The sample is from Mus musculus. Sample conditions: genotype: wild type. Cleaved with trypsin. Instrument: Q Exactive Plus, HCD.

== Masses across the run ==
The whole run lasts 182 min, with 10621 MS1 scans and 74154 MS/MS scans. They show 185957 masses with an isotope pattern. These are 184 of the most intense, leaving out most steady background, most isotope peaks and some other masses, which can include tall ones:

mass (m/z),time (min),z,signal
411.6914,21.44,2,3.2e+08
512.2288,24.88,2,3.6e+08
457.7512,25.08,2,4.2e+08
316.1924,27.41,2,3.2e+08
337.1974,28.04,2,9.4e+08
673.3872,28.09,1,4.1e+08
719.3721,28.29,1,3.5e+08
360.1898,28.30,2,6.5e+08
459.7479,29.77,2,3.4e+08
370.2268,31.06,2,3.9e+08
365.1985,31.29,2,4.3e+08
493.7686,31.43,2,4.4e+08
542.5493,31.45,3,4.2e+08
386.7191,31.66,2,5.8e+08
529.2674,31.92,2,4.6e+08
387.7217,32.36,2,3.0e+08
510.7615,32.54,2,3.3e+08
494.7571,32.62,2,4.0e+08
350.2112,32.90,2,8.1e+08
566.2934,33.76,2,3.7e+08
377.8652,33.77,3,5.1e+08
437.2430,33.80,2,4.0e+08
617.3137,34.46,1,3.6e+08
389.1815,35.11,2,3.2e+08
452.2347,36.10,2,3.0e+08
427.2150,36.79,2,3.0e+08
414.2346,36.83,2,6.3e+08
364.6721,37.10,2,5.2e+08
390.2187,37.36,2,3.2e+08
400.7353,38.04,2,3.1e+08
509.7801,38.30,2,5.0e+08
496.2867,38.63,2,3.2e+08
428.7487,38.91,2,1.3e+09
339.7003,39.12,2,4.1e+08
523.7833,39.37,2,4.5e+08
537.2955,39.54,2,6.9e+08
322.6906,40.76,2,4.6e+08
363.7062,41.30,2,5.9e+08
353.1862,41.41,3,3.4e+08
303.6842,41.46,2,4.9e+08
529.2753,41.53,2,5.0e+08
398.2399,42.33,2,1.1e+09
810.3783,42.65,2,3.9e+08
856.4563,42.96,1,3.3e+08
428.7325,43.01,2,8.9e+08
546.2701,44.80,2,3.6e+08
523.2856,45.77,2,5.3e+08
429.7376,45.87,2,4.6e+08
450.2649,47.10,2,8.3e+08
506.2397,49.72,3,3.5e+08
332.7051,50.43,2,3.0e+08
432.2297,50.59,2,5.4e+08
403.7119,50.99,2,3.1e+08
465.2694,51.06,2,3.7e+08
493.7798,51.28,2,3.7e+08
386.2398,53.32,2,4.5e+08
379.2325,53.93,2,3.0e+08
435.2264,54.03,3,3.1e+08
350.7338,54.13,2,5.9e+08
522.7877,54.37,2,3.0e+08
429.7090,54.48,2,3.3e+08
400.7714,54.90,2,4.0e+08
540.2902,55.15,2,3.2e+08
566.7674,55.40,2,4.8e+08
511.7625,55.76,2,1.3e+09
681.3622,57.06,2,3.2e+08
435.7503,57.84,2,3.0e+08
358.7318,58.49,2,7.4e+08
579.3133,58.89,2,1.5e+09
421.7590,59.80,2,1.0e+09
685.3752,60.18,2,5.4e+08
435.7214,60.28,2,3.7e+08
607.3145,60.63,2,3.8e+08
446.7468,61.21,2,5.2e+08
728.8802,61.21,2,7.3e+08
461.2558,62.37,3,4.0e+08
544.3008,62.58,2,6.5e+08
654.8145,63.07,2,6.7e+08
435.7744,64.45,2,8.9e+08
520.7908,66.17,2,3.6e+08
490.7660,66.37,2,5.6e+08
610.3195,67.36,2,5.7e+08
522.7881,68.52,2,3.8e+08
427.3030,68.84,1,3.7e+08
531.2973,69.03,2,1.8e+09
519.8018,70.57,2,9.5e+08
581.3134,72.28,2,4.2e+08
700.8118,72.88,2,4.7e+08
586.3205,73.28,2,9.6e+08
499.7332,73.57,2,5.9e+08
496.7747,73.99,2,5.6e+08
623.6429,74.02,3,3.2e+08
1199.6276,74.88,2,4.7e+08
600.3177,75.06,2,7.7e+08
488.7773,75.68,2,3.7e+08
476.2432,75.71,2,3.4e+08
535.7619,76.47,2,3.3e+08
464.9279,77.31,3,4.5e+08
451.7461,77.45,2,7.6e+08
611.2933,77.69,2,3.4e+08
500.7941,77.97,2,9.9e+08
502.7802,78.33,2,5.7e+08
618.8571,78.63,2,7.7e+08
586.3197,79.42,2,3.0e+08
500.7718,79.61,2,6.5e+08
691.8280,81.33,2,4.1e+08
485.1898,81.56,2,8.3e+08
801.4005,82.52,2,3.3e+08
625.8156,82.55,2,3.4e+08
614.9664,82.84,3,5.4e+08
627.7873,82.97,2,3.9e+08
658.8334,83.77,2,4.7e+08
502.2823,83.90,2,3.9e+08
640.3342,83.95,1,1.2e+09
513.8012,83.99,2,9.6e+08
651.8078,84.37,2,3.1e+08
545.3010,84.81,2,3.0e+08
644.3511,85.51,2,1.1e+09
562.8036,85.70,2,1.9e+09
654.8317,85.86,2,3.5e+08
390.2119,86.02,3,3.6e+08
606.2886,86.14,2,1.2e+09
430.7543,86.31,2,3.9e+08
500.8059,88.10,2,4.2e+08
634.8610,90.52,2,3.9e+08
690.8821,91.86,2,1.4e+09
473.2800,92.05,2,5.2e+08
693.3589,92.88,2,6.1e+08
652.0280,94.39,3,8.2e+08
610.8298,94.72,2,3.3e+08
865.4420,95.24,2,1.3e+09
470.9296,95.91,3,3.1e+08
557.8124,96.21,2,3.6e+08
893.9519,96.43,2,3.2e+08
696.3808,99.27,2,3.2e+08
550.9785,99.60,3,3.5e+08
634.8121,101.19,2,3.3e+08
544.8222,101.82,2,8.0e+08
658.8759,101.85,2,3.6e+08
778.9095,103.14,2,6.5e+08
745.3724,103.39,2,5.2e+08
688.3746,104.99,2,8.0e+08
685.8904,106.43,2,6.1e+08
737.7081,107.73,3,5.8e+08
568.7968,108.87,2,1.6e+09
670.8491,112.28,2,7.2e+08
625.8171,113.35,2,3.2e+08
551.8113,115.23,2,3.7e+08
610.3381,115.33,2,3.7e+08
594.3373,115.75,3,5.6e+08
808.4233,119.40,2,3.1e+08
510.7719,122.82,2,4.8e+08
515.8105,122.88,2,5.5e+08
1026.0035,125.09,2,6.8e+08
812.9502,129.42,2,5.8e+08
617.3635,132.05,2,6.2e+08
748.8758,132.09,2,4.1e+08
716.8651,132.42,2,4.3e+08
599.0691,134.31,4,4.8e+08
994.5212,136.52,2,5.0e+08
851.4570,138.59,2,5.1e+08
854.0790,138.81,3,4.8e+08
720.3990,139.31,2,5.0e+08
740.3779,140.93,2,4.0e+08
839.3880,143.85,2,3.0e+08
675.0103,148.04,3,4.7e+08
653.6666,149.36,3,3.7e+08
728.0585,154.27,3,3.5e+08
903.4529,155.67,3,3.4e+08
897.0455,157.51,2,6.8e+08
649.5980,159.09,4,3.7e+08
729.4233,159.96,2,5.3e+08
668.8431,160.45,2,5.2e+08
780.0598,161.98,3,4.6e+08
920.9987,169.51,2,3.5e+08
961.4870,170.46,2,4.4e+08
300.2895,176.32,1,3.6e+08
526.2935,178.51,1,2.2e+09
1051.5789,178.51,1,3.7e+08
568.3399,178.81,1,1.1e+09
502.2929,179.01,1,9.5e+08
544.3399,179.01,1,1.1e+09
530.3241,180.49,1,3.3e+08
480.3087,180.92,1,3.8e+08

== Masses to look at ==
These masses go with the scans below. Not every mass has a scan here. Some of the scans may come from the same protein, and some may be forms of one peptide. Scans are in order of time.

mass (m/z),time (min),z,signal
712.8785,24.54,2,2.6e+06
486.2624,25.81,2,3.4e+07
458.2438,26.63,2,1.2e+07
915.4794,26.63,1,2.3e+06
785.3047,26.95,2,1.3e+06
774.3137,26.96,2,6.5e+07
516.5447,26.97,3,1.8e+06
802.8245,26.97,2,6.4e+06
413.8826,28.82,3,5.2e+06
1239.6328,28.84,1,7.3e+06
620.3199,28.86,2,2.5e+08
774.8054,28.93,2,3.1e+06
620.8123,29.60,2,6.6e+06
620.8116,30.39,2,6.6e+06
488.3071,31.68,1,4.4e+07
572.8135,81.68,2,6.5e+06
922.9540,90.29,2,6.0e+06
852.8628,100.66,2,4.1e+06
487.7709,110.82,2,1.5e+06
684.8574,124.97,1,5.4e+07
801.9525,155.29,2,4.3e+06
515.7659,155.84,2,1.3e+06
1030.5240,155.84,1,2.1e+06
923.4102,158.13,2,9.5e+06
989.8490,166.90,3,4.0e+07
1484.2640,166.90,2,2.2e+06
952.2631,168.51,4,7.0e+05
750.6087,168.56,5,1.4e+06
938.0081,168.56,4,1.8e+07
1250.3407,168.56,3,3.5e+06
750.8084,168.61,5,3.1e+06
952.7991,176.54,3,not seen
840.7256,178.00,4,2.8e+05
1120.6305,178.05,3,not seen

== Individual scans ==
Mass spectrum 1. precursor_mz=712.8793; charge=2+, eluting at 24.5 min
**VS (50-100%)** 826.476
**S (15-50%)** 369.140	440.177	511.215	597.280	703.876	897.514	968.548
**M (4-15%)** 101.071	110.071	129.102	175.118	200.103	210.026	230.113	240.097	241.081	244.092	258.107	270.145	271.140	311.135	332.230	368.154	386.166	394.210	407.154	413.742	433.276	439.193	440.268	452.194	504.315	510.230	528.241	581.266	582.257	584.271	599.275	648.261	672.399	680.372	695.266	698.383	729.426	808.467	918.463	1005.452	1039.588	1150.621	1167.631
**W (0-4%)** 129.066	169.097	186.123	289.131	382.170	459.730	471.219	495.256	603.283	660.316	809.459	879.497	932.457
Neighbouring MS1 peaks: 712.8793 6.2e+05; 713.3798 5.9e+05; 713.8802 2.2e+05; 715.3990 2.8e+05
Peptide call: QEQAAAPGPAATK[+57.0215]K
Assignment confidence: 0.75
Protein: Cell cycle exit and neuronal differentiation protein 1 (Cend1, Q9JKC6), if the peptide is right
Labelled peaks:
* 101.071 = a1
* 129.102 = y1-H2O
* 169.097 = AP internal
* 200.103 = QA internal
* 230.113 = a2
* 240.097 = b2-H2O
* 241.081 = b2-NH3
* 258.107 = b2
* 271.140 = QAA internal
* 332.230 = y2
* 368.154 = b3-H2O
* 369.140 = b3-NH3
* 386.166 = b3
* 394.210 = PGPAA internal
* 413.742 = y8++
* 433.276 = y3
* 439.193 = b4-H2O
* 440.177 = b4-NH3
* 495.256 = PGPAAT internal
* 504.315 = y4
* 510.230 = b5-H2O
* 511.215 = b5-NH3
* 528.241 = b5
* 581.266 = b6-H2O
* 582.257 = b6-NH3
* 599.275 = b6
* 672.399 = y6
* 703.876 = precursor-H2O++
* 729.426 = y7
* 808.467 = y8-H2O
* 809.459 = y8-NH3
* 826.476 = y8
* 879.497 = y9-H2O
* 897.514 = y9
* 968.548 = y10
* 1039.588 = y11
* 1150.621 = y12-NH3

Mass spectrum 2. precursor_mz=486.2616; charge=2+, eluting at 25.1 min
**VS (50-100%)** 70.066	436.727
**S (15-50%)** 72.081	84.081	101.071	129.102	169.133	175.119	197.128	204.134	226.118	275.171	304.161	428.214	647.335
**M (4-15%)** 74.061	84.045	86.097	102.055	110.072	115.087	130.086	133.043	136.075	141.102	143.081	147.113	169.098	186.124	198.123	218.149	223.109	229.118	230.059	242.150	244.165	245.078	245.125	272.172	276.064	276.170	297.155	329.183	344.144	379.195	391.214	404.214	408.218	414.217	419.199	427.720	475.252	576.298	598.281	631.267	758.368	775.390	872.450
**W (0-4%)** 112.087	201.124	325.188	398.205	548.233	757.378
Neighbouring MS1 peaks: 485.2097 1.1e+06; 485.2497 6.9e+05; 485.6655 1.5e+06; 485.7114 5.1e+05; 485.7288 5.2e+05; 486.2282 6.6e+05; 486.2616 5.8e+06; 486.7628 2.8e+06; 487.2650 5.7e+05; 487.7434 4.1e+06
Peptide call: VPQATAE[+57.0215]AK
Assignment confidence: 0.70
Protein: Cell cycle exit and neuronal differentiation protein 1 (Cend1, Q9JKC6), if the peptide is right
Labelled peaks:
* 70.066 = immonium P
* 72.081 = immonium V
* 74.061 = immonium T
* 84.045 = immonium Q-NH3
* 84.081 = immonium K-NH3
* 101.071 = immonium Q
* 129.102 = y1-H2O
* 130.086 = y1-NH3
* 147.113 = y1
* 169.133 = a2
* 197.128 = b2
* 198.123 = PQ-CO internal
* 201.124 = y2-NH3
* 218.149 = y2
* 226.118 = PQ internal
* 297.155 = PQA internal
* 325.188 = b3
* 379.195 = b4-NH3
* 398.205 = PQAT internal
* 404.214 = y3
* 427.720 = y8-H2O++
* 428.214 = y8-NH3++
* 436.727 = y8++
* 475.252 = y4
* 576.298 = y5
* 647.335 = y6
* 757.378 = y7-H2O
* 758.368 = y7-NH3
* 775.390 = y7
* 872.450 = y8

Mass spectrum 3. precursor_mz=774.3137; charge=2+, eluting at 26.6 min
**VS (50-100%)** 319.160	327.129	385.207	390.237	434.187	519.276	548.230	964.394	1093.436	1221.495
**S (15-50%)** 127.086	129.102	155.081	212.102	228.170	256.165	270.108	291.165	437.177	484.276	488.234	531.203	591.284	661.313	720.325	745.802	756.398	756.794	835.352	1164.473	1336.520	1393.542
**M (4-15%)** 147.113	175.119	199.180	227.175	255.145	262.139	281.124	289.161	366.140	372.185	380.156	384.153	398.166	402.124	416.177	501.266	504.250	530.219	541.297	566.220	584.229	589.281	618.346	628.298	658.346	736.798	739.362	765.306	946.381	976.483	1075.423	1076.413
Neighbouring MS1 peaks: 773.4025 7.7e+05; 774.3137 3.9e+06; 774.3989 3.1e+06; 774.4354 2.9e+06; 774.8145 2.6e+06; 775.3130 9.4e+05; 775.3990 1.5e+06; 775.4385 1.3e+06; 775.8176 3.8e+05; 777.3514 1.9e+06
Peptide call: GPGDGAEEDESNTGGR
Assignment confidence: 0.99
Protein: Cell cycle exit and neuronal differentiation protein 1 (Cend1, Q9JKC6)
Labelled peaks:
* 127.086 = a2
* 155.081 = b2
* 175.119 = y1
* 212.102 = b3
* 270.108 = PGD internal
* 289.161 = y3
* 327.129 = b4
* 366.140 = b5-H2O
* 384.153 = b5
* 398.166 = PGDGA internal
* 437.177 = b6-H2O
* 504.250 = y5
* 566.220 = b7-H2O
* 584.229 = b7
* 591.284 = y6
* 720.325 = y7
* 736.798 = y15-H2O++
* 745.802 = y15++
* 765.306 = precursor-H2O++
* 835.352 = y8
* 946.381 = y9-H2O
* 964.394 = y9
* 1075.423 = y10-H2O
* 1076.413 = y10-NH3
* 1093.436 = y10
* 1164.473 = y11
* 1221.495 = y12
* 1336.520 = y13
* 1393.542 = y14

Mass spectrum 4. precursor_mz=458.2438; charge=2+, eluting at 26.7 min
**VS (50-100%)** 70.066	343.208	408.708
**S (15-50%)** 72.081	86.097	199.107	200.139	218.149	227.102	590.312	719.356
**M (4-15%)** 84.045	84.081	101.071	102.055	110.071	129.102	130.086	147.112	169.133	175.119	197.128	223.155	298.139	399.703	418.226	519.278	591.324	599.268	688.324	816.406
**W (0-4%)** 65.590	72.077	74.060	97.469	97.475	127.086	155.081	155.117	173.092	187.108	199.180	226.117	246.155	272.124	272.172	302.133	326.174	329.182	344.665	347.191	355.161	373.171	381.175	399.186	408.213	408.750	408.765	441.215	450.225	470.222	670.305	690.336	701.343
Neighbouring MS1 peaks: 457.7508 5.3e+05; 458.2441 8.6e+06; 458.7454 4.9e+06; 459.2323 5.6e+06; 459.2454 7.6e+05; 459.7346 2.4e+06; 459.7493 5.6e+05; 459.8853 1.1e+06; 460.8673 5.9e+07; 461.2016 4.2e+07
Peptide call: VPQ[+0.9840]ATAEAK
Assignment confidence: 0.99
Protein: Cell cycle exit and neuronal differentiation protein 1 (Cend1, Q9JKC6)
Labelled peaks:
* 70.066 = immonium P
* 72.081 = immonium V
* 74.060 = immonium T
* 84.045 = immonium E-H2O
* 84.081 = immonium K-NH3
* 102.055 = immonium E
* 129.102 = y1-H2O
* 130.086 = y1-NH3
* 147.112 = y1
* 155.081 = AT-H2O internal
* 169.133 = a2
* 173.092 = AT internal
* 197.128 = b2
* 199.107 = PQ[+0.9840]-CO internal
* 200.139 = y2-H2O
* 218.149 = y2
* 227.102 = PQ[+0.9840] internal
* 272.124 = AEA internal
* 298.139 = PQ[+0.9840]A internal
* 302.133 = Q[+0.9840]AT internal
* 326.174 = b3
* 329.182 = y3-H2O
* 347.191 = y3
* 373.171 = Q[+0.9840]ATA internal
* 399.186 = PQ[+0.9840]AT internal
* 399.703 = y8-H2O++
* 408.708 = y8++
* 418.226 = y4
* 470.222 = PQ[+0.9840]ATA internal
* 519.278 = y5
* 590.312 = y6
* 599.268 = PQ[+0.9840]ATAE internal
* 701.343 = y7-H2O
* 719.356 = y7
* 816.406 = y8

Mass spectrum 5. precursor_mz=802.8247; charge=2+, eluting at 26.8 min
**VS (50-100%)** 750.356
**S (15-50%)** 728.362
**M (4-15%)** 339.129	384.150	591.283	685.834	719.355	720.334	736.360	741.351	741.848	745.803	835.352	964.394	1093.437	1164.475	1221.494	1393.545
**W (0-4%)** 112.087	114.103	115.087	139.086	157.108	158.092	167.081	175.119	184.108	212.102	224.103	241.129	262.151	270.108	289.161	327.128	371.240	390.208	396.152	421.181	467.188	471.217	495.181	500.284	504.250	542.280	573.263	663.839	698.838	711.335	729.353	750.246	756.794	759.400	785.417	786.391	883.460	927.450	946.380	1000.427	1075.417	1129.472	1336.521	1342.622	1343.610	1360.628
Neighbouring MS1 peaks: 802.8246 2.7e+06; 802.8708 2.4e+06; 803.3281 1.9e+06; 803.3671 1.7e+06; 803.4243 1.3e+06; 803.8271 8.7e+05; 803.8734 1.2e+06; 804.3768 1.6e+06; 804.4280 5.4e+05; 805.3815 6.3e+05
Against scan 3, the neutral mass is about 57.02 Da heavier. The peaks in common include that scan's y8, y9, y10, y11, y12, y13, y14 and y15++. Moved by the same mass: that scan's b2 to 212.102, b4 to 384.150.
Peptide call: [+57.0215]-GPGDGAEEDESNTGGR
Assignment confidence: 0.85
Protein: Cell cycle exit and neuronal differentiation protein 1 (Cend1, Q9JKC6)
Labelled peaks:
* 112.087 = immonium R-NH3
* 157.108 = y1-H2O
* 158.092 = y1-NH3
* 175.119 = y1
* 184.108 = a2
* 212.102 = b2
* 241.129 = a3
* 270.108 = PGD internal
* 289.161 = y3
* 327.128 = PGDG internal
* 384.150 = b4
* 390.208 = y4
* 504.250 = y5
* 591.283 = y6
* 745.803 = y15++
* 835.352 = y8
* 946.380 = y9-H2O
* 964.394 = y9
* 1075.417 = y10-H2O
* 1093.437 = y10
* 1164.475 = y11
* 1221.494 = y12
* 1336.521 = y13
* 1393.545 = y14

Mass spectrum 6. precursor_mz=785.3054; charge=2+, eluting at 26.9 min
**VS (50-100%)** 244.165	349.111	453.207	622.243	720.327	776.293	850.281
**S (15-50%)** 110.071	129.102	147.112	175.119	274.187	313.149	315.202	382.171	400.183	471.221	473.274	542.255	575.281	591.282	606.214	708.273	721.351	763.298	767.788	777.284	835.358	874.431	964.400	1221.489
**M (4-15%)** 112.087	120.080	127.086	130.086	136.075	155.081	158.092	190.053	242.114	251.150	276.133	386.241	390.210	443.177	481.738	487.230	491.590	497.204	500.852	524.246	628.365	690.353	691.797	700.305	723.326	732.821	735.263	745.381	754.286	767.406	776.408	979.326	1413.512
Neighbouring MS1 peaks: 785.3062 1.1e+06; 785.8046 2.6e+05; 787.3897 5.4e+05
Compared with scan 3, this peptide measures about 21.98 Da heavier. The peaks in common include scan 3's b2, y1, y6, y7, y8, y9 and y12. Moved by the same mass: that scan's b4 to 349.111, b7 to 606.214.
Peptide call: GPGDGAEEDESNTGGR plus a sodium ion in place of a proton (+21.982 Da), site not determined
Assignment confidence: 0.90
Protein: Cell cycle exit and neuronal differentiation protein 1 (Cend1, Q9JKC6)
Labelled peaks:
* 112.087 = immonium R-NH3
* 127.086 = a2
* 155.081 = b2
* 158.092 = y1-NH3
* 175.119 = y1
* 349.111 = b4
* 390.210 = y4
* 487.230 = y5-NH3
* 591.282 = y6
* 606.214 = b7
* 708.273 = y14++
* 720.327 = y7
* 735.263 = b8
* 776.293 = precursor-H2O++
* 835.358 = y8
* 850.281 = b9
* 964.400 = y9
* 979.326 = b10
* 1221.489 = y12

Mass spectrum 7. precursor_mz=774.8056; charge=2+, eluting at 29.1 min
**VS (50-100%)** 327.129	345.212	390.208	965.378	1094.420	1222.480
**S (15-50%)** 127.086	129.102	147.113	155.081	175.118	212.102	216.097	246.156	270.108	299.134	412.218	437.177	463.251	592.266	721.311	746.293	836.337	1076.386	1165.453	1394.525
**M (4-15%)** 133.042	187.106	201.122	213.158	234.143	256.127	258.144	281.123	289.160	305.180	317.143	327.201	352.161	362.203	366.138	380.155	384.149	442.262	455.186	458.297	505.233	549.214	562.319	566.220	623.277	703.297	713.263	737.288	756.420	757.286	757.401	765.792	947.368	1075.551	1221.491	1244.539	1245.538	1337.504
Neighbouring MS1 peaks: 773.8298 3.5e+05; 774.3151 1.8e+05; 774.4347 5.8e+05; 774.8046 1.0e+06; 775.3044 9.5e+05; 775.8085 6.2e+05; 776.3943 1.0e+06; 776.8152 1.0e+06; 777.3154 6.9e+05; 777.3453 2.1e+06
Relative to scan 3, the neutral mass is about 0.98 Da heavier. The peaks in common include that scan's b2, b3, b4, b5, y1 and y3. Moved by the same mass: scan 3's y5 to 505.233, y6 to 592.266, y7 to 721.311, y8 to 836.337, y9 to 965.378.
Peptide call: GPGDGAEEDESN[+0.9840]TGGR
Assignment confidence: 0.99
Protein: Cell cycle exit and neuronal differentiation protein 1 (Cend1, Q9JKC6)
Labelled peaks:
* 127.086 = a2
* 155.081 = b2
* 175.118 = y1
* 212.102 = b3
* 216.097 = TGG internal
* 270.108 = PGD internal
* 289.160 = y3
* 299.134 = a4
* 327.129 = b4
* 366.138 = b5-H2O
* 384.149 = b5
* 390.208 = y4
* 437.177 = b6-H2O
* 455.186 = b6
* 505.233 = y5
* 566.220 = b7-H2O
* 592.266 = y6
* 703.297 = y7-H2O
* 721.311 = y7
* 737.288 = y15-H2O++
* 746.293 = y15++
* 765.792 = precursor-H2O++
* 836.337 = y8
* 947.368 = y9-H2O
* 965.378 = y9
* 1094.420 = y10
* 1165.453 = y11
* 1222.480 = y12
* 1337.504 = y13
* 1394.525 = y14

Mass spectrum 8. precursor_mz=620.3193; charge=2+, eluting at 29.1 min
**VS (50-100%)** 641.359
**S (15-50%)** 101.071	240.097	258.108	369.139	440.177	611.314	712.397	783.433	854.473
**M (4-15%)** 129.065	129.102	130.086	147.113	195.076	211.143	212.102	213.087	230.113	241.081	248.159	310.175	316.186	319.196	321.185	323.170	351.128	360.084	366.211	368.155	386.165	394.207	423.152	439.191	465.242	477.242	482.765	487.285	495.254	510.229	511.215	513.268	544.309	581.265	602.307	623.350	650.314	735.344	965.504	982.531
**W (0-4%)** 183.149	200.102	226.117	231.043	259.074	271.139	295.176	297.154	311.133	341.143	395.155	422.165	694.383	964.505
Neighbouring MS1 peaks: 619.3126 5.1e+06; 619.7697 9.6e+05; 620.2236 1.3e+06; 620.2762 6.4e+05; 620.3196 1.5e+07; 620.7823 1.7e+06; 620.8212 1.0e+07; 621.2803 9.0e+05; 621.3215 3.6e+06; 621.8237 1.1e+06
Peptide call: QEQAAAPGPAATK
Assignment confidence: 0.99
Protein: Cell cycle exit and neuronal differentiation protein 1 (Cend1, Q9JKC6)
Labelled peaks:
* 101.071 = a1
* 129.102 = y1-H2O
* 130.086 = y1-NH3
* 147.113 = y1
* 200.102 = QA internal
* 226.117 = APG internal
* 230.113 = a2
* 240.097 = b2-H2O
* 241.081 = b2-NH3
* 248.159 = y2
* 258.108 = b2
* 271.139 = QAA internal
* 297.154 = AAPG internal
* 319.196 = y3
* 321.185 = y7++
* 323.170 = APGP internal
* 368.155 = b3-H2O
* 369.139 = b3-NH3
* 386.165 = b3
* 394.207 = PGPAA internal
* 439.191 = b4-H2O
* 440.177 = b4-NH3
* 482.765 = y11-H2O++
* 487.285 = y5
* 495.254 = PGPAAT internal
* 510.229 = b5-H2O
* 511.215 = b5-NH3
* 544.309 = y6
* 581.265 = b6-H2O
* 611.314 = precursor-H2O++
* 623.350 = y7-H2O
* 641.359 = y7
* 694.383 = y8-H2O
* 712.397 = y8
* 735.344 = b8-H2O
* 783.433 = y9
* 854.473 = y10
* 965.504 = y11-NH3
* 982.531 = y11

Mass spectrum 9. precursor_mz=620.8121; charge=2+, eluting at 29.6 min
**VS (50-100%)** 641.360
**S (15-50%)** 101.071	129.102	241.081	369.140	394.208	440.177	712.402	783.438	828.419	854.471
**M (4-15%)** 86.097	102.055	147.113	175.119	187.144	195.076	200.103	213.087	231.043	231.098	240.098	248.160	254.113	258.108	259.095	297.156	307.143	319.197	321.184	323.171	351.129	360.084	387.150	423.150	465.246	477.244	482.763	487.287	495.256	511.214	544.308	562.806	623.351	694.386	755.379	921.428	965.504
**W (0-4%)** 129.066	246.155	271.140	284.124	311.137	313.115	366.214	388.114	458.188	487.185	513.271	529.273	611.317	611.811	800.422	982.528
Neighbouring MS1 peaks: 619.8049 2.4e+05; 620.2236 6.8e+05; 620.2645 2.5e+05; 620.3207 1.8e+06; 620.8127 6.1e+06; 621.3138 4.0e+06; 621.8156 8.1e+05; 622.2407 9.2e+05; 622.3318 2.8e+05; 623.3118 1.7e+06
Compared with scan 8, this peptide measures about 0.99 Da heavier. The peaks in common include that scan's y5, y6, y7, y7++, y8, y9, y10 and y11. Moved by the same mass: that scan's b2 to 259.095, b3 to 387.150.
Peptide call: Q[+0.9840]EQAAAPGPAATK
Assignment confidence: 0.95
Protein: Cell cycle exit and neuronal differentiation protein 1 (Cend1, Q9JKC6)
Labelled peaks:
* 101.071 = immonium Q
* 102.055 = a1
* 129.102 = y1-H2O
* 147.113 = y1
* 200.103 = QA internal
* 231.098 = a2
* 240.098 = EQ-H2O internal
* 241.081 = b2-H2O
* 248.160 = y2
* 258.108 = EQ internal
* 259.095 = b2
* 271.140 = QAA internal
* 297.156 = AAPG internal
* 319.197 = y3
* 321.184 = y7++
* 323.171 = APGP internal
* 369.140 = b3-H2O
* 387.150 = b3
* 394.208 = PGPAA internal
* 440.177 = b4-H2O
* 458.188 = b4
* 482.763 = y11-H2O++
* 487.287 = y5
* 495.256 = PGPAAT internal
* 511.214 = b5-H2O
* 544.308 = y6
* 611.811 = precursor-H2O++
* 623.351 = y7-H2O
* 641.360 = y7
* 694.386 = y8-H2O
* 712.402 = y8
* 783.438 = y9
* 854.471 = y10
* 965.504 = y11-NH3
* 982.528 = y11

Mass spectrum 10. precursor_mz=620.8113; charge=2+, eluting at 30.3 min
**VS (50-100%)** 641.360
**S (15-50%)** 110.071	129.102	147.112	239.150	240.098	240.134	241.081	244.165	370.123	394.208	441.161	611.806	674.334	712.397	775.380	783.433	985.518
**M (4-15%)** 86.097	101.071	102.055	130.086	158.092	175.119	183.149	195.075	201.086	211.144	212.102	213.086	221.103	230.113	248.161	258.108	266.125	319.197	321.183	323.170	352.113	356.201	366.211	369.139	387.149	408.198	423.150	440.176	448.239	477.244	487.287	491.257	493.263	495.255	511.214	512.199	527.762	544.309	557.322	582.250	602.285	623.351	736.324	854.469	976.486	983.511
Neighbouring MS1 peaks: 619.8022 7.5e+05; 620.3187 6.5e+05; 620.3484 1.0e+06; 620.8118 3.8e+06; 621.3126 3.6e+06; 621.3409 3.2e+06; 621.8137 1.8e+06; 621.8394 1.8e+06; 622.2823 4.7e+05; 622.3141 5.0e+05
Same precursor as scan 9. A modification may sit on another residue here, which would move the fragments between the two sites. Shared peaks include that scan's y3, y5, y6, y7, y7++, y8, y9 and y10.
Peptide call: QEQ[+0.9840]AAAPGPAATK
Assignment confidence: 0.99
Protein: Cell cycle exit and neuronal differentiation protein 1 (Cend1, Q9JKC6)
Labelled peaks:
* 101.071 = a1
* 102.055 = immonium E
* 129.102 = y1-H2O
* 130.086 = y1-NH3
* 147.112 = y1
* 201.086 = Q[+0.9840]A internal
* 230.113 = a2
* 240.098 = b2-H2O
* 240.134 = AAP internal
* 241.081 = b2-NH3
* 248.161 = y2
* 258.108 = b2
* 319.197 = y3
* 321.183 = y7++
* 323.170 = APGP internal
* 369.139 = b3-H2O
* 370.123 = b3-NH3
* 387.149 = b3
* 394.208 = PGPAA internal
* 440.176 = b4-H2O
* 441.161 = b4-NH3
* 487.287 = y5
* 495.255 = PGPAAT internal
* 511.214 = b5-H2O
* 512.199 = b5-NH3
* 544.309 = y6
* 582.250 = b6-H2O
* 611.806 = precursor-H2O++
* 623.351 = y7-H2O
* 641.360 = y7
* 712.397 = y8
* 736.324 = b8-H2O
* 783.433 = y9
* 854.469 = y10
* 983.511 = y11

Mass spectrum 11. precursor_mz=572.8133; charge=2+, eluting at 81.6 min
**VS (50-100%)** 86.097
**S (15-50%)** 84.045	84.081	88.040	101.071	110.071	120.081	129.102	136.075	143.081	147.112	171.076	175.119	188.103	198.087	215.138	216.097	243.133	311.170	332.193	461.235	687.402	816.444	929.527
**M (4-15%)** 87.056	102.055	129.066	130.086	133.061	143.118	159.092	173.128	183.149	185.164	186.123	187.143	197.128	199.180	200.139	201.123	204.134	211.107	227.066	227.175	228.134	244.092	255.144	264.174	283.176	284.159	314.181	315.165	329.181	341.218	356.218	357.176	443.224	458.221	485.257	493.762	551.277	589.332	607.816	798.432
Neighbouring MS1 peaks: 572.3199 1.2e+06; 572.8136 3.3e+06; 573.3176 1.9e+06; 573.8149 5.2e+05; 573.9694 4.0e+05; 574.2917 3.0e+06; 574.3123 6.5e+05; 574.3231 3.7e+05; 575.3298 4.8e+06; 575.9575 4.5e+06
Peptide call: NTLEILEQGK
Assignment confidence: 0.99
Protein: Thiosulfate sulfurtransferase/rhodanese-like domain-containing protein 3 (Tstd3, Q9D0B5)
Labelled peaks:
* 84.045 = immonium E-H2O
* 84.081 = immonium K-NH3
* 86.097 = immonium L/I
* 87.056 = a1
* 101.071 = immonium Q
* 102.055 = immonium E
* 129.102 = y1-H2O
* 130.086 = y1-NH3
* 147.112 = y1
* 186.123 = y2-H2O
* 187.143 = TL-CO internal
* 188.103 = a2
* 197.128 = TL-H2O internal
* 198.087 = b2-H2O
* 199.180 = IL-CO internal
* 204.134 = y2
* 215.138 = TL internal
* 216.097 = b2
* 227.175 = IL internal
* 243.133 = LE internal
* 311.170 = b3-H2O
* 314.181 = y3-H2O
* 315.165 = y3-NH3
* 329.181 = b3
* 332.193 = y3
* 356.218 = LEI internal
* 443.224 = y4-H2O
* 458.221 = b4
* 461.235 = y4
* 485.257 = EILE internal
* 687.402 = y6
* 798.432 = y7-H2O
* 816.444 = y7
* 929.527 = y8

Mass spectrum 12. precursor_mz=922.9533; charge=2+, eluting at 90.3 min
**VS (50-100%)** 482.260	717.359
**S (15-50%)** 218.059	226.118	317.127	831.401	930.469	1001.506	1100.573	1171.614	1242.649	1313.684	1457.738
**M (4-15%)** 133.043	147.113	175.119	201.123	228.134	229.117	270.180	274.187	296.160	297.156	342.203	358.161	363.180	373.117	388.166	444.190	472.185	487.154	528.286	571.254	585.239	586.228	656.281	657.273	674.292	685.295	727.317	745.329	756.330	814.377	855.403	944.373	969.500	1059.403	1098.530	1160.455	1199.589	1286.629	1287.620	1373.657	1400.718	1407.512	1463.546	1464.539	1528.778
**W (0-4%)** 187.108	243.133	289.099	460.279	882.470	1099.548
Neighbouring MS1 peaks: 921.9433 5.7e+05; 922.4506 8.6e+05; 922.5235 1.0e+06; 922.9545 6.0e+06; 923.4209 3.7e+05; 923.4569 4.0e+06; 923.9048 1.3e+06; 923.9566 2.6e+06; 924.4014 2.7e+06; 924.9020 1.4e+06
Peptide call: GC[+57.0215]VAGSAAAVAVNPC[+57.0215]DVVK
Assignment confidence: 0.99
Protein: Mitochondrial glutamate carrier 1 (Slc25a22, Q9D6M3)
Labelled peaks:
* 133.043 = immonium C(cam)
* 147.113 = y1
* 218.059 = b2
* 228.134 = VAG internal
* 270.180 = VAV internal
* 317.127 = b3
* 373.117 = PC[+57.0215]D internal
* 388.166 = b4
* 460.279 = y4
* 472.185 = PC[+57.0215]DV internal
* 571.254 = PC[+57.0215]DVV internal
* 585.239 = b7-H2O
* 656.281 = b8-H2O
* 674.292 = b8
* 717.359 = y6
* 727.317 = b9-H2O
* 745.329 = b9
* 814.377 = y7-NH3
* 831.401 = y7
* 930.469 = y8
* 1001.506 = y9
* 1100.573 = y10
* 1171.614 = y11
* 1242.649 = y12
* 1313.684 = y13
* 1400.718 = y14
* 1457.738 = y15
* 1528.778 = y16

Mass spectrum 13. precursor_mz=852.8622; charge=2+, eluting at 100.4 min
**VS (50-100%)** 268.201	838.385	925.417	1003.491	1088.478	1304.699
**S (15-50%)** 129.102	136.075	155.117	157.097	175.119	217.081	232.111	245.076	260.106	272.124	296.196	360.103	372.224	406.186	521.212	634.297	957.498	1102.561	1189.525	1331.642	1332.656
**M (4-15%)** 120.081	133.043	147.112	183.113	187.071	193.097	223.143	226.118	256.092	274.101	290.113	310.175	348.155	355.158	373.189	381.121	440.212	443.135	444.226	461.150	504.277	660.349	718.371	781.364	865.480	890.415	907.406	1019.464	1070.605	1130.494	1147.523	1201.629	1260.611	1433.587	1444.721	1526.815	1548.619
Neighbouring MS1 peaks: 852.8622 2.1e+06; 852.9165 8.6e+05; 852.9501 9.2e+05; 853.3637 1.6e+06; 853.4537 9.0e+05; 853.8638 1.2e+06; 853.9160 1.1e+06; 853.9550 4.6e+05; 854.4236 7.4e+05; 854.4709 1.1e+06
Peptide call: GVN[+0.9840]EDTYSGFLDC[+57.0215]AR
Assignment confidence: 0.99
Protein: Mitochondrial glutamate carrier 1 (Slc25a22, Q9D6M3)
Labelled peaks:
* 120.081 = immonium F
* 129.102 = a2
* 133.043 = immonium C(cam)
* 136.075 = immonium Y
* 157.097 = b2
* 175.119 = y1
* 272.124 = b3
* 360.103 = N[+0.9840]ED internal
* 406.186 = y3
* 461.150 = N[+0.9840]EDT internal
* 521.212 = y4
* 634.297 = y5
* 781.364 = y6
* 838.385 = y7
* 907.406 = y8-H2O
* 925.417 = y8
* 1088.478 = y9
* 1189.525 = y10
* 1433.587 = y12
* 1548.619 = y13

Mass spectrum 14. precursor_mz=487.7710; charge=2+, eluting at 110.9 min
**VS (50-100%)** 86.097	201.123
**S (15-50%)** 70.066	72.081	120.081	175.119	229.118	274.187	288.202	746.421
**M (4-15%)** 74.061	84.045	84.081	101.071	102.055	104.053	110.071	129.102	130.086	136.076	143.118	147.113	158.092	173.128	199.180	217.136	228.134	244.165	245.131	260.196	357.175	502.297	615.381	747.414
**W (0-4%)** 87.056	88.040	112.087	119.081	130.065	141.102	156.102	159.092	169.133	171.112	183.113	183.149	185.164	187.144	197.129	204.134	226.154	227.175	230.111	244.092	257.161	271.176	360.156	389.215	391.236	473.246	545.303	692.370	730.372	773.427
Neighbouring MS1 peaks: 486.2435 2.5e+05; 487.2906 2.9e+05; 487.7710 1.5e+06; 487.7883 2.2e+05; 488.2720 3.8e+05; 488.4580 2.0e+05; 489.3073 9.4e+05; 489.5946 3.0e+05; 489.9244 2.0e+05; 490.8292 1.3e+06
Peptide call: DIMLIDVR
Assignment confidence: 0.99
Protein: Thiosulfate sulfurtransferase/rhodanese-like domain-containing protein 3 (Tstd3, Q9D0B5)
Labelled peaks:
* 72.081 = immonium V
* 86.097 = immonium L/I
* 88.040 = a1
* 104.053 = immonium M
* 112.087 = immonium R-NH3
* 158.092 = y1-NH3
* 175.119 = y1
* 199.180 = LI-CO internal
* 201.123 = a2
* 217.136 = IM-CO internal
* 227.175 = LI internal
* 229.118 = b2
* 245.131 = IM internal
* 257.161 = y2-NH3
* 274.187 = y2
* 360.156 = b3
* 389.215 = y3
* 473.246 = b4
* 502.297 = y4
* 615.381 = y5
* 746.421 = y6

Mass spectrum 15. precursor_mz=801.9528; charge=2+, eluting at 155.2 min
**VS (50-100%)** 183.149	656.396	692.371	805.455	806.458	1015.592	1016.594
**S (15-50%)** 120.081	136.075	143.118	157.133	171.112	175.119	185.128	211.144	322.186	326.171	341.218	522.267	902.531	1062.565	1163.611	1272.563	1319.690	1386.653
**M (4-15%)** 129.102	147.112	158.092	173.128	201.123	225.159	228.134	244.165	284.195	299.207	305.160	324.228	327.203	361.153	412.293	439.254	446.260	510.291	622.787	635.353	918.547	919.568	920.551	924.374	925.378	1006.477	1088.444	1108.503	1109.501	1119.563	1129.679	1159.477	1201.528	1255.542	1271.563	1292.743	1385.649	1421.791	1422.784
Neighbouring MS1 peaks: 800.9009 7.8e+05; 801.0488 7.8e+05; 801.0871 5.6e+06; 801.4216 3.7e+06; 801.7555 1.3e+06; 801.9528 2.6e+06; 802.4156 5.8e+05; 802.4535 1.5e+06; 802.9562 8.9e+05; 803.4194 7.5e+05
Peptide call: GLIGVTC[+57.0215]VFPIDLAK
Assignment confidence: 0.99
Protein: Mitochondrial glutamate carrier 1 (Slc25a22, Q9D6M3)
Labelled peaks:
* 120.081 = immonium F
* 129.102 = y1-H2O
* 143.118 = a2
* 147.112 = y1
* 171.112 = b2
* 201.123 = y2-NH3
* 284.195 = b3
* 326.171 = PID internal
* 341.218 = b4
* 361.153 = VTC[+57.0215] internal
* 439.254 = PIDL internal
* 446.260 = y4
* 510.291 = PIDLA internal
* 656.396 = y6
* 902.531 = y8
* 1062.565 = y9
* 1163.611 = y10
* 1319.690 = y12

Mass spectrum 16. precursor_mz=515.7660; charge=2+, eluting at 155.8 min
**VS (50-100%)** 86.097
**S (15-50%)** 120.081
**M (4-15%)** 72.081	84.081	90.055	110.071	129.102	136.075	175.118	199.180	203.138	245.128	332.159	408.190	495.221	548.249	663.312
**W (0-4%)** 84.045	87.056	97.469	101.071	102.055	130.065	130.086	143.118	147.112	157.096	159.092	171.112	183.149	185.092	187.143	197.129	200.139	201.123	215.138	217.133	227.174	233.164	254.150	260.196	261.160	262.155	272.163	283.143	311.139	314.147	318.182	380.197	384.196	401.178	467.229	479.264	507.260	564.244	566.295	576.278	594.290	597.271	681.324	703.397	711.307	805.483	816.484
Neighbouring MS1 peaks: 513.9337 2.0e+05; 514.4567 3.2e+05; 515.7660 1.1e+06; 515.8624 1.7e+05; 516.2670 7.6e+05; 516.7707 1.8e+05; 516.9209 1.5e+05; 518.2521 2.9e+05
Peptide call: SPFYVSFLA
Assignment confidence: 0.99
Protein: Mitochondrial glutamate carrier 1 (Slc25a22, Q9D6M3)
Labelled peaks:
* 72.081 = immonium V
* 86.097 = immonium L/I
* 90.055 = y1
* 120.081 = immonium F
* 136.075 = immonium Y
* 157.096 = a2
* 185.092 = b2
* 203.138 = y2
* 217.133 = PF-CO internal
* 233.164 = FL-CO internal
* 245.128 = PF internal
* 261.160 = FL internal
* 283.143 = FY-CO internal
* 311.139 = FY internal
* 314.147 = b3-H2O
* 332.159 = b3
* 408.190 = PFY internal
* 467.229 = a4
* 495.221 = b4
* 507.260 = PFYV internal
* 566.295 = a5
* 576.278 = b5-H2O
* 594.290 = b5
* 663.312 = b6-H2O
* 681.324 = b6

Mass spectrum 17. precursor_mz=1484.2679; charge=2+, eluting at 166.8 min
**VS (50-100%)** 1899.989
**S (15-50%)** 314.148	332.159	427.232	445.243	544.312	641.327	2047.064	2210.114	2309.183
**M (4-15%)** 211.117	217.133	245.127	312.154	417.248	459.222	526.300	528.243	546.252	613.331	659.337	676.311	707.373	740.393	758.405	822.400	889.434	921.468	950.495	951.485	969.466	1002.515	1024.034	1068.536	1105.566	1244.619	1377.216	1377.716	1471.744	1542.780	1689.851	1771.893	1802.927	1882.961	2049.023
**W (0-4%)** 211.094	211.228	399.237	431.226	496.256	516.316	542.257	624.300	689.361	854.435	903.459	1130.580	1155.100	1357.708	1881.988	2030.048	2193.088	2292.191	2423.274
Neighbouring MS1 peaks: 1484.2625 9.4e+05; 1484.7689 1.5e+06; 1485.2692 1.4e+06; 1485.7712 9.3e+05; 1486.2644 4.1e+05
Peptide call: DVPFSIVYFPLFANLNQLGRPSSEEK
Assignment confidence: 0.99
Protein: Mitochondrial glutamate carrier 1 (Slc25a22, Q9D6M3)
Labelled peaks:
* 217.133 = PF-CO internal
* 245.127 = PF internal
* 312.154 = b3
* 314.148 = PFS-H2O internal
* 332.159 = PFS internal
* 431.226 = a4
* 445.243 = PFSI internal
* 459.222 = b4
* 528.243 = b5-H2O
* 544.312 = PFSIV internal
* 546.252 = b5
* 641.327 = b6-H2O
* 659.337 = b6
* 676.311 = y6
* 707.373 = PFSIVY internal
* 740.393 = b7-H2O
* 758.405 = b7
* 889.434 = y8
* 903.459 = b8-H2O
* 921.468 = b8
* 950.495 = y17++
* 1002.515 = y9
* 1024.034 = y18++
* 1068.536 = b9
* 1105.566 = y19++
* 1130.580 = y10
* 1155.100 = y20++
* 1244.619 = y11
* 1357.708 = y12
* 1377.216 = y24++
* 1377.716 = y24++ isotope
* 1471.744 = y13
* 1542.780 = y14
* 1689.851 = y15
* 1802.927 = y16
* 1881.988 = y17-H2O
* 1882.961 = y17-NH3
* 1899.989 = y17
* 2047.064 = y18
* 2193.088 = y19-NH3
* 2210.114 = y19
* 2292.191 = b20
* 2309.183 = y20

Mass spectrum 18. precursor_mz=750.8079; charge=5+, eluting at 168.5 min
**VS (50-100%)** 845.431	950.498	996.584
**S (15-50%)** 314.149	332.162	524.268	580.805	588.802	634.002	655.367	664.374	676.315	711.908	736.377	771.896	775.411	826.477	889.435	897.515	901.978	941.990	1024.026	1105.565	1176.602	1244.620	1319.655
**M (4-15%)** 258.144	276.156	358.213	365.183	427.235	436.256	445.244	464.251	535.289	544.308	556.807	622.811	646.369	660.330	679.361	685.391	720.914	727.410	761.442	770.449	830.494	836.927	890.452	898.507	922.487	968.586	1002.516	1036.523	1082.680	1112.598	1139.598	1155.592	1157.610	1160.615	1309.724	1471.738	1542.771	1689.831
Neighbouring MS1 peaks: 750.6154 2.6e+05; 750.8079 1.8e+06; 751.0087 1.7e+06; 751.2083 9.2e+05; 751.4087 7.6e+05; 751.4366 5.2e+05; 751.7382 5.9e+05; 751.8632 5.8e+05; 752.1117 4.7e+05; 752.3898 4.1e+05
Peptide call: GLGATLLRDVPFSIVYFPLFANLNQLGRPSSEEK with an M+1 precursor
Assignment confidence: 0.99
Protein: Mitochondrial glutamate carrier 1 (Slc25a22, Q9D6M3)
Labelled peaks:
* 258.144 = y2-H2O
* 276.156 = y2
* 314.149 = PFS-H2O internal
* 332.162 = PFS internal
* 358.213 = FPL internal
* 445.244 = PFSI internal
* 622.811 = y11++
* 634.002 = y17+++
* 655.367 = b13-H2O++
* 664.374 = b13++
* 676.315 = y6
* 679.361 = y12++
* 711.908 = b14-H2O++
* 720.914 = b14++
* 736.377 = y13++
* 761.442 = b15-H2O++
* 770.449 = b15++
* 771.896 = y14++
* 845.431 = y15++
* 889.435 = y8
* 897.515 = b9
* 901.978 = y16++
* 941.990 = y17-NH3++
* 950.498 = y17++
* 968.586 = a10
* 996.584 = b10
* 1002.516 = y9
* 1024.026 = y18++
* 1105.565 = y19++
* 1244.620 = y11
* 1309.724 = b13-H2O
* 1471.738 = y13
* 1542.771 = y14

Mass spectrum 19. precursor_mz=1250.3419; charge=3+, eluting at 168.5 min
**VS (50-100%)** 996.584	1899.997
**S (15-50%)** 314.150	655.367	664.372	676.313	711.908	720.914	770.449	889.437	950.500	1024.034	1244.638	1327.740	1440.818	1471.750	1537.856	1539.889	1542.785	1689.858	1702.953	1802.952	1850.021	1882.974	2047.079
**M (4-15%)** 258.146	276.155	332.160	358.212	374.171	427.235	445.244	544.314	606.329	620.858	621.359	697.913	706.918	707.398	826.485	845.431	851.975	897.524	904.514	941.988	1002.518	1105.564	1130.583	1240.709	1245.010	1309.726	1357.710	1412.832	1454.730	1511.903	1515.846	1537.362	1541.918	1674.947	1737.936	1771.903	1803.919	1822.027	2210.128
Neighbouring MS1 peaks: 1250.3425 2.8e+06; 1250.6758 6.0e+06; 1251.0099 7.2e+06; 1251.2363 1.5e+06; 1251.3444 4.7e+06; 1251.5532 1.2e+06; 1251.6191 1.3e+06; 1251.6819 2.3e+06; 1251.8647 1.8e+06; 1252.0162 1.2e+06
Against scan 17, the neutral mass is about 781.48 Da heavier. Recurring here: scan 17's y15, y16, y17, y17++, y18, y18++, y19 and y19++. Shifted by that mass: scan 17's b4 to 1240.709 (b12 here), b5 to 1327.740 (b13 here), b6 to 1440.818 (b14 here), b7 to 1539.889 (b15 here), b8 to 1702.953 (b16 here).
Peptide call: GLGATLLRDVPFSIVYFPLFANLNQLGRPSSEEK
Assignment confidence: 0.99
Protein: Mitochondrial glutamate carrier 1 (Slc25a22, Q9D6M3)
Labelled peaks:
* 258.146 = y2-H2O
* 276.155 = y2
* 314.150 = PFS-H2O internal
* 332.160 = PFS internal
* 358.212 = FPL internal
* 445.244 = PFSI internal
* 544.314 = PFSIV internal
* 620.858 = b12++
* 621.359 = b12++ isotope
* 655.367 = b13-H2O++
* 664.372 = b13++
* 676.313 = y6
* 711.908 = b14-H2O++
* 720.914 = b14++
* 770.449 = b15++
* 845.431 = y15++
* 851.975 = b16++
* 889.437 = y8
* 897.524 = b9
* 941.988 = y17-NH3++
* 950.500 = y17++
* 996.584 = b10
* 1002.518 = y9
* 1024.034 = y18++
* 1105.564 = y19++
* 1130.583 = y10
* 1240.709 = b12
* 1309.726 = b13-H2O
* 1327.740 = b13
* 1357.710 = y12
* 1412.832 = a14
* 1440.818 = b14
* 1454.730 = y13-NH3
* 1471.750 = y13
* 1511.903 = a15
* 1537.362 = b28++
* 1537.856 = b28++ isotope
* 1539.889 = b15
* 1542.785 = y14
* 1689.858 = y15
* 1702.953 = b16
* 1802.952 = y16
* 1822.027 = a17
* 1850.021 = b17
* 1882.974 = y17-NH3
* 1899.997 = y17
* 2047.079 = y18
* 2210.128 = y19

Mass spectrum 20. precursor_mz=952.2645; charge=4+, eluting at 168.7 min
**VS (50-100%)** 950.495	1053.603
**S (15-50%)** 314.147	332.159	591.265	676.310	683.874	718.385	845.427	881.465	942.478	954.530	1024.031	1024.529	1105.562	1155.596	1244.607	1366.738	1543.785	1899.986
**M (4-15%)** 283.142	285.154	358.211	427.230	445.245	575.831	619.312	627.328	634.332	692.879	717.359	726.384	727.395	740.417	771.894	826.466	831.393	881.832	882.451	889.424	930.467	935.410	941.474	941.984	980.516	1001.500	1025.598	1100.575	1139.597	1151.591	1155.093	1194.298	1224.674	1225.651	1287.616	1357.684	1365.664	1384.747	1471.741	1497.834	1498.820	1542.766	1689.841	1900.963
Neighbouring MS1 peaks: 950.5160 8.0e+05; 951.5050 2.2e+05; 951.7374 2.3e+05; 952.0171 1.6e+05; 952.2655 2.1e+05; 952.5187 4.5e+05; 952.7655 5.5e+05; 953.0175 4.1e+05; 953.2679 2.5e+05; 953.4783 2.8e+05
Peptide call: unassigned

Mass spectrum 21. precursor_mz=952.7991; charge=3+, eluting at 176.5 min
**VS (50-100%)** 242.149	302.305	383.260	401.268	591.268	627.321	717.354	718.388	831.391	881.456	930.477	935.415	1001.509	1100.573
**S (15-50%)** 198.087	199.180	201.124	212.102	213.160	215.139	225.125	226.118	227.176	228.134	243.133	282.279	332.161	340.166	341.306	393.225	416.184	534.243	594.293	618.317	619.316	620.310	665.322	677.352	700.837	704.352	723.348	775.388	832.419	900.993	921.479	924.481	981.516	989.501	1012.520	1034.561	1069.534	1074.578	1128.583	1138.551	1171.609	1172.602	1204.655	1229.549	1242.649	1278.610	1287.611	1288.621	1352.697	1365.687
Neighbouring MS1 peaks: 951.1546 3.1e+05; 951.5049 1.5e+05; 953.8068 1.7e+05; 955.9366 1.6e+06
Compared with scan 12, the neutral mass is about 1011.48 Da heavier. The peaks in common include scan 12's y6, y7, y8, y9, y10, y11 and y12. Moved by the same mass: that scan's b2 to 1229.549 (b11 here).
Peptide call: SPFYVSFLAGC[+57.0215]VAGSAAAVAVNPC[+57.0215]DVVK
Assignment confidence: 0.90
Protein: Mitochondrial glutamate carrier 1 (Slc25a22, Q9D6M3)
Labelled peaks:
* 228.134 = VAG internal
* 242.149 = LAG internal
* 332.161 = b3
* 594.293 = b5
* 620.310 = y5
* 717.354 = y6
* 831.391 = y7
* 930.477 = y8
* 1001.509 = y9
* 1012.520 = b9
* 1069.534 = b10
* 1100.573 = y10
* 1171.609 = y11
* 1172.602 = y24-H2O++
* 1229.549 = b11
* 1242.649 = y12

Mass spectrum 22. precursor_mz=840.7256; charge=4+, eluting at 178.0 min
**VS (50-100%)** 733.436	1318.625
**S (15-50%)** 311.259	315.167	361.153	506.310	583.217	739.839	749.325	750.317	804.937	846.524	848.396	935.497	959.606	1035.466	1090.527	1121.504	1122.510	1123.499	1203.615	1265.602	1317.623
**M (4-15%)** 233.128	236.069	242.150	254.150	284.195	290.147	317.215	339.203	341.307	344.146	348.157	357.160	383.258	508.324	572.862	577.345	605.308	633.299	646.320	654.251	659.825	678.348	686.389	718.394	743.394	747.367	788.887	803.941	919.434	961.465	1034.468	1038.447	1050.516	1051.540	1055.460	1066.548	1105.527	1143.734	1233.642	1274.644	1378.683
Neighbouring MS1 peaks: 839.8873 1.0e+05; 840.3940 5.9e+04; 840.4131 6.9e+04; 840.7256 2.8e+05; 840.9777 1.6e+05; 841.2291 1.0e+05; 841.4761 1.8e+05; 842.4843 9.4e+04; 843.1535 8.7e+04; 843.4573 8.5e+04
Peptide call: GPWPC[+57.0215]ENLTPLLVAGGVAVATIALILGVAFLAR
Assignment confidence: 0.90
Protein: Cell cycle exit and neuronal differentiation protein 1 (Cend1, Q9JKC6)
Labelled peaks:
* 242.150 = AVA internal
* 284.195 = LVA internal
* 506.310 = y4
* 577.345 = y5
* 733.436 = y7
* 846.524 = y8
* 959.606 = y9
* 1038.447 = b9-NH3
* 1055.460 = b9
* 1143.734 = y11
* 1265.602 = b11
* 1378.683 = b12
Probably mixed in: SLC[+57.0215]PVSWVSAWDDR, charge 2, m/z 839.39; its peaks: y2 290.147, b3 361.153, y6 749.325, y7 848.396, y8 1034.468, y9 1121.504, y11 1317.623

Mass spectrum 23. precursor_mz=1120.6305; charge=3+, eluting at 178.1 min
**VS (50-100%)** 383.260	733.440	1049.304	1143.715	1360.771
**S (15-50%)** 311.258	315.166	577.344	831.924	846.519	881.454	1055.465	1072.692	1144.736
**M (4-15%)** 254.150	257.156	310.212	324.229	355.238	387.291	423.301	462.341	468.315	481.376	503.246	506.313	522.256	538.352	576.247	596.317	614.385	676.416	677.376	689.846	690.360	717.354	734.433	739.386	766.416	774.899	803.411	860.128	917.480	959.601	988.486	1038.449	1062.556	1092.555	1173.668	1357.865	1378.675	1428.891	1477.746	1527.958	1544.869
The same neutral mass as scan 22, at another charge and at about the same time. Shared peaks include that scan's b9, b12, y4, y5, y7, y8, y9 and y11.
Peptide call: GPWPC[+57.0215]ENLTPLLVAGGVAVATIALILGVAFLAR
Assignment confidence: 0.90
Protein: Cell cycle exit and neuronal differentiation protein 1 (Cend1, Q9JKC6)
Labelled peaks:
* 324.229 = PLL internal
* 506.313 = y4
* 577.344 = y5
* 676.416 = y6
* 733.440 = y7
* 846.519 = y8
* 959.601 = y9
* 1038.449 = b9-NH3
* 1055.465 = b9
* 1072.692 = y10
* 1143.715 = y11
* 1357.865 = y13
* 1378.675 = b12
* 1428.891 = y14
* 1477.746 = b13
* 1527.958 = y15

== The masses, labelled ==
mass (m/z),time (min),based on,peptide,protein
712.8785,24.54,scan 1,QEQAAAPGPAATK[+57.0215]K (uncertain),"Cend1, if the peptide is right"
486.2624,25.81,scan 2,VPQATAE[+57.0215]AK (uncertain),"Cend1, if the peptide is right"
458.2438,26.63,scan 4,VPQ[+0.9840]ATAEAK,Cend1
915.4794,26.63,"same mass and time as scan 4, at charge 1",VPQ[+0.9840]ATAEAK,Cend1
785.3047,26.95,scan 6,"GPGDGAEEDESNTGGR and a sodium ion in place of a proton (+21.982 Da), position not fixed by the fragments",Cend1
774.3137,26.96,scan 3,GPGDGAEEDESNTGGR,Cend1
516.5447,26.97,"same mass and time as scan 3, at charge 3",GPGDGAEEDESNTGGR,Cend1
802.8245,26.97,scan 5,[+57.0215]-GPGDGAEEDESNTGGR,Cend1
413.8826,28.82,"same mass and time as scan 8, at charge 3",QEQAAAPGPAATK,Cend1
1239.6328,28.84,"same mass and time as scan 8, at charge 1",QEQAAAPGPAATK,Cend1
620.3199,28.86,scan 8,QEQAAAPGPAATK,Cend1
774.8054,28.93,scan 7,GPGDGAEEDESN[+0.9840]TGGR,Cend1
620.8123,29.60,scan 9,Q[+0.9840]EQAAAPGPAATK,Cend1
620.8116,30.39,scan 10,QEQ[+0.9840]AAAPGPAATK,Cend1
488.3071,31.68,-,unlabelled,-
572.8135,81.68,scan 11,NTLEILEQGK,Tstd3
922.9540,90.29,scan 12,GC[+57.0215]VAGSAAAVAVNPC[+57.0215]DVVK,Slc25a22
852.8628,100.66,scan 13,GVN[+0.9840]EDTYSGFLDC[+57.0215]AR,Slc25a22
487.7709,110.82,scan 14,DIMLIDVR,Tstd3
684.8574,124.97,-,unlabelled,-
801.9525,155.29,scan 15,GLIGVTC[+57.0215]VFPIDLAK,Slc25a22
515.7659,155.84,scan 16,SPFYVSFLA,Slc25a22
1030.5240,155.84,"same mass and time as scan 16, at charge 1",SPFYVSFLA,Slc25a22
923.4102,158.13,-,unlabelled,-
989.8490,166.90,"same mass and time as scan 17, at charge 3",DVPFSIVYFPLFANLNQLGRPSSEEK,Slc25a22
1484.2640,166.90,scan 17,DVPFSIVYFPLFANLNQLGRPSSEEK,Slc25a22
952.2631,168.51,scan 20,unlabelled,-
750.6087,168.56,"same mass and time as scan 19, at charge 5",GLGATLLRDVPFSIVYFPLFANLNQLGRPSSEEK,Slc25a22
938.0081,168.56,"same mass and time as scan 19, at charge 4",GLGATLLRDVPFSIVYFPLFANLNQLGRPSSEEK,Slc25a22
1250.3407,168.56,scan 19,GLGATLLRDVPFSIVYFPLFANLNQLGRPSSEEK,Slc25a22
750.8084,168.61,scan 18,GLGATLLRDVPFSIVYFPLFANLNQLGRPSSEEK with an M+1 precursor,Slc25a22
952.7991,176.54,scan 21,SPFYVSFLAGC[+57.0215]VAGSAAAVAVNPC[+57.0215]DVVK,Slc25a22
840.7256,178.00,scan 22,GPWPC[+57.0215]ENLTPLLVAGGVAVATIALILGVAFLAR,Cend1
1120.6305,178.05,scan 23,GPWPC[+57.0215]ENLTPLLVAGGVAVATIALILGVAFLAR,Cend1

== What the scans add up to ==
- Scans 3, 4, 5, 6, 7, 8, 9, 10, 22 and 23: 4 peptides of Cell cycle exit and neuronal differentiation protein 1 (Cend1, Q9JKC6). These scans cover residues 17-25, 49-61 and 99-147 of its 149 residues. Scans 1 and 2 may belong here too.
- Scans 11 and 14: 2 peptides of Thiosulfate sulfurtransferase/rhodanese-like domain-containing protein 3 (Tstd3, Q9D0B5). These scans cover residues 55-72 of its 157 residues.
- Scans 12, 13, 15, 16, 17, 18, 19 and 21: 7 peptides of Mitochondrial glutamate carrier 1 (Slc25a22, Q9D6M3). These scans cover residues 19-33, 189-250 and 259-273 of its 323 residues.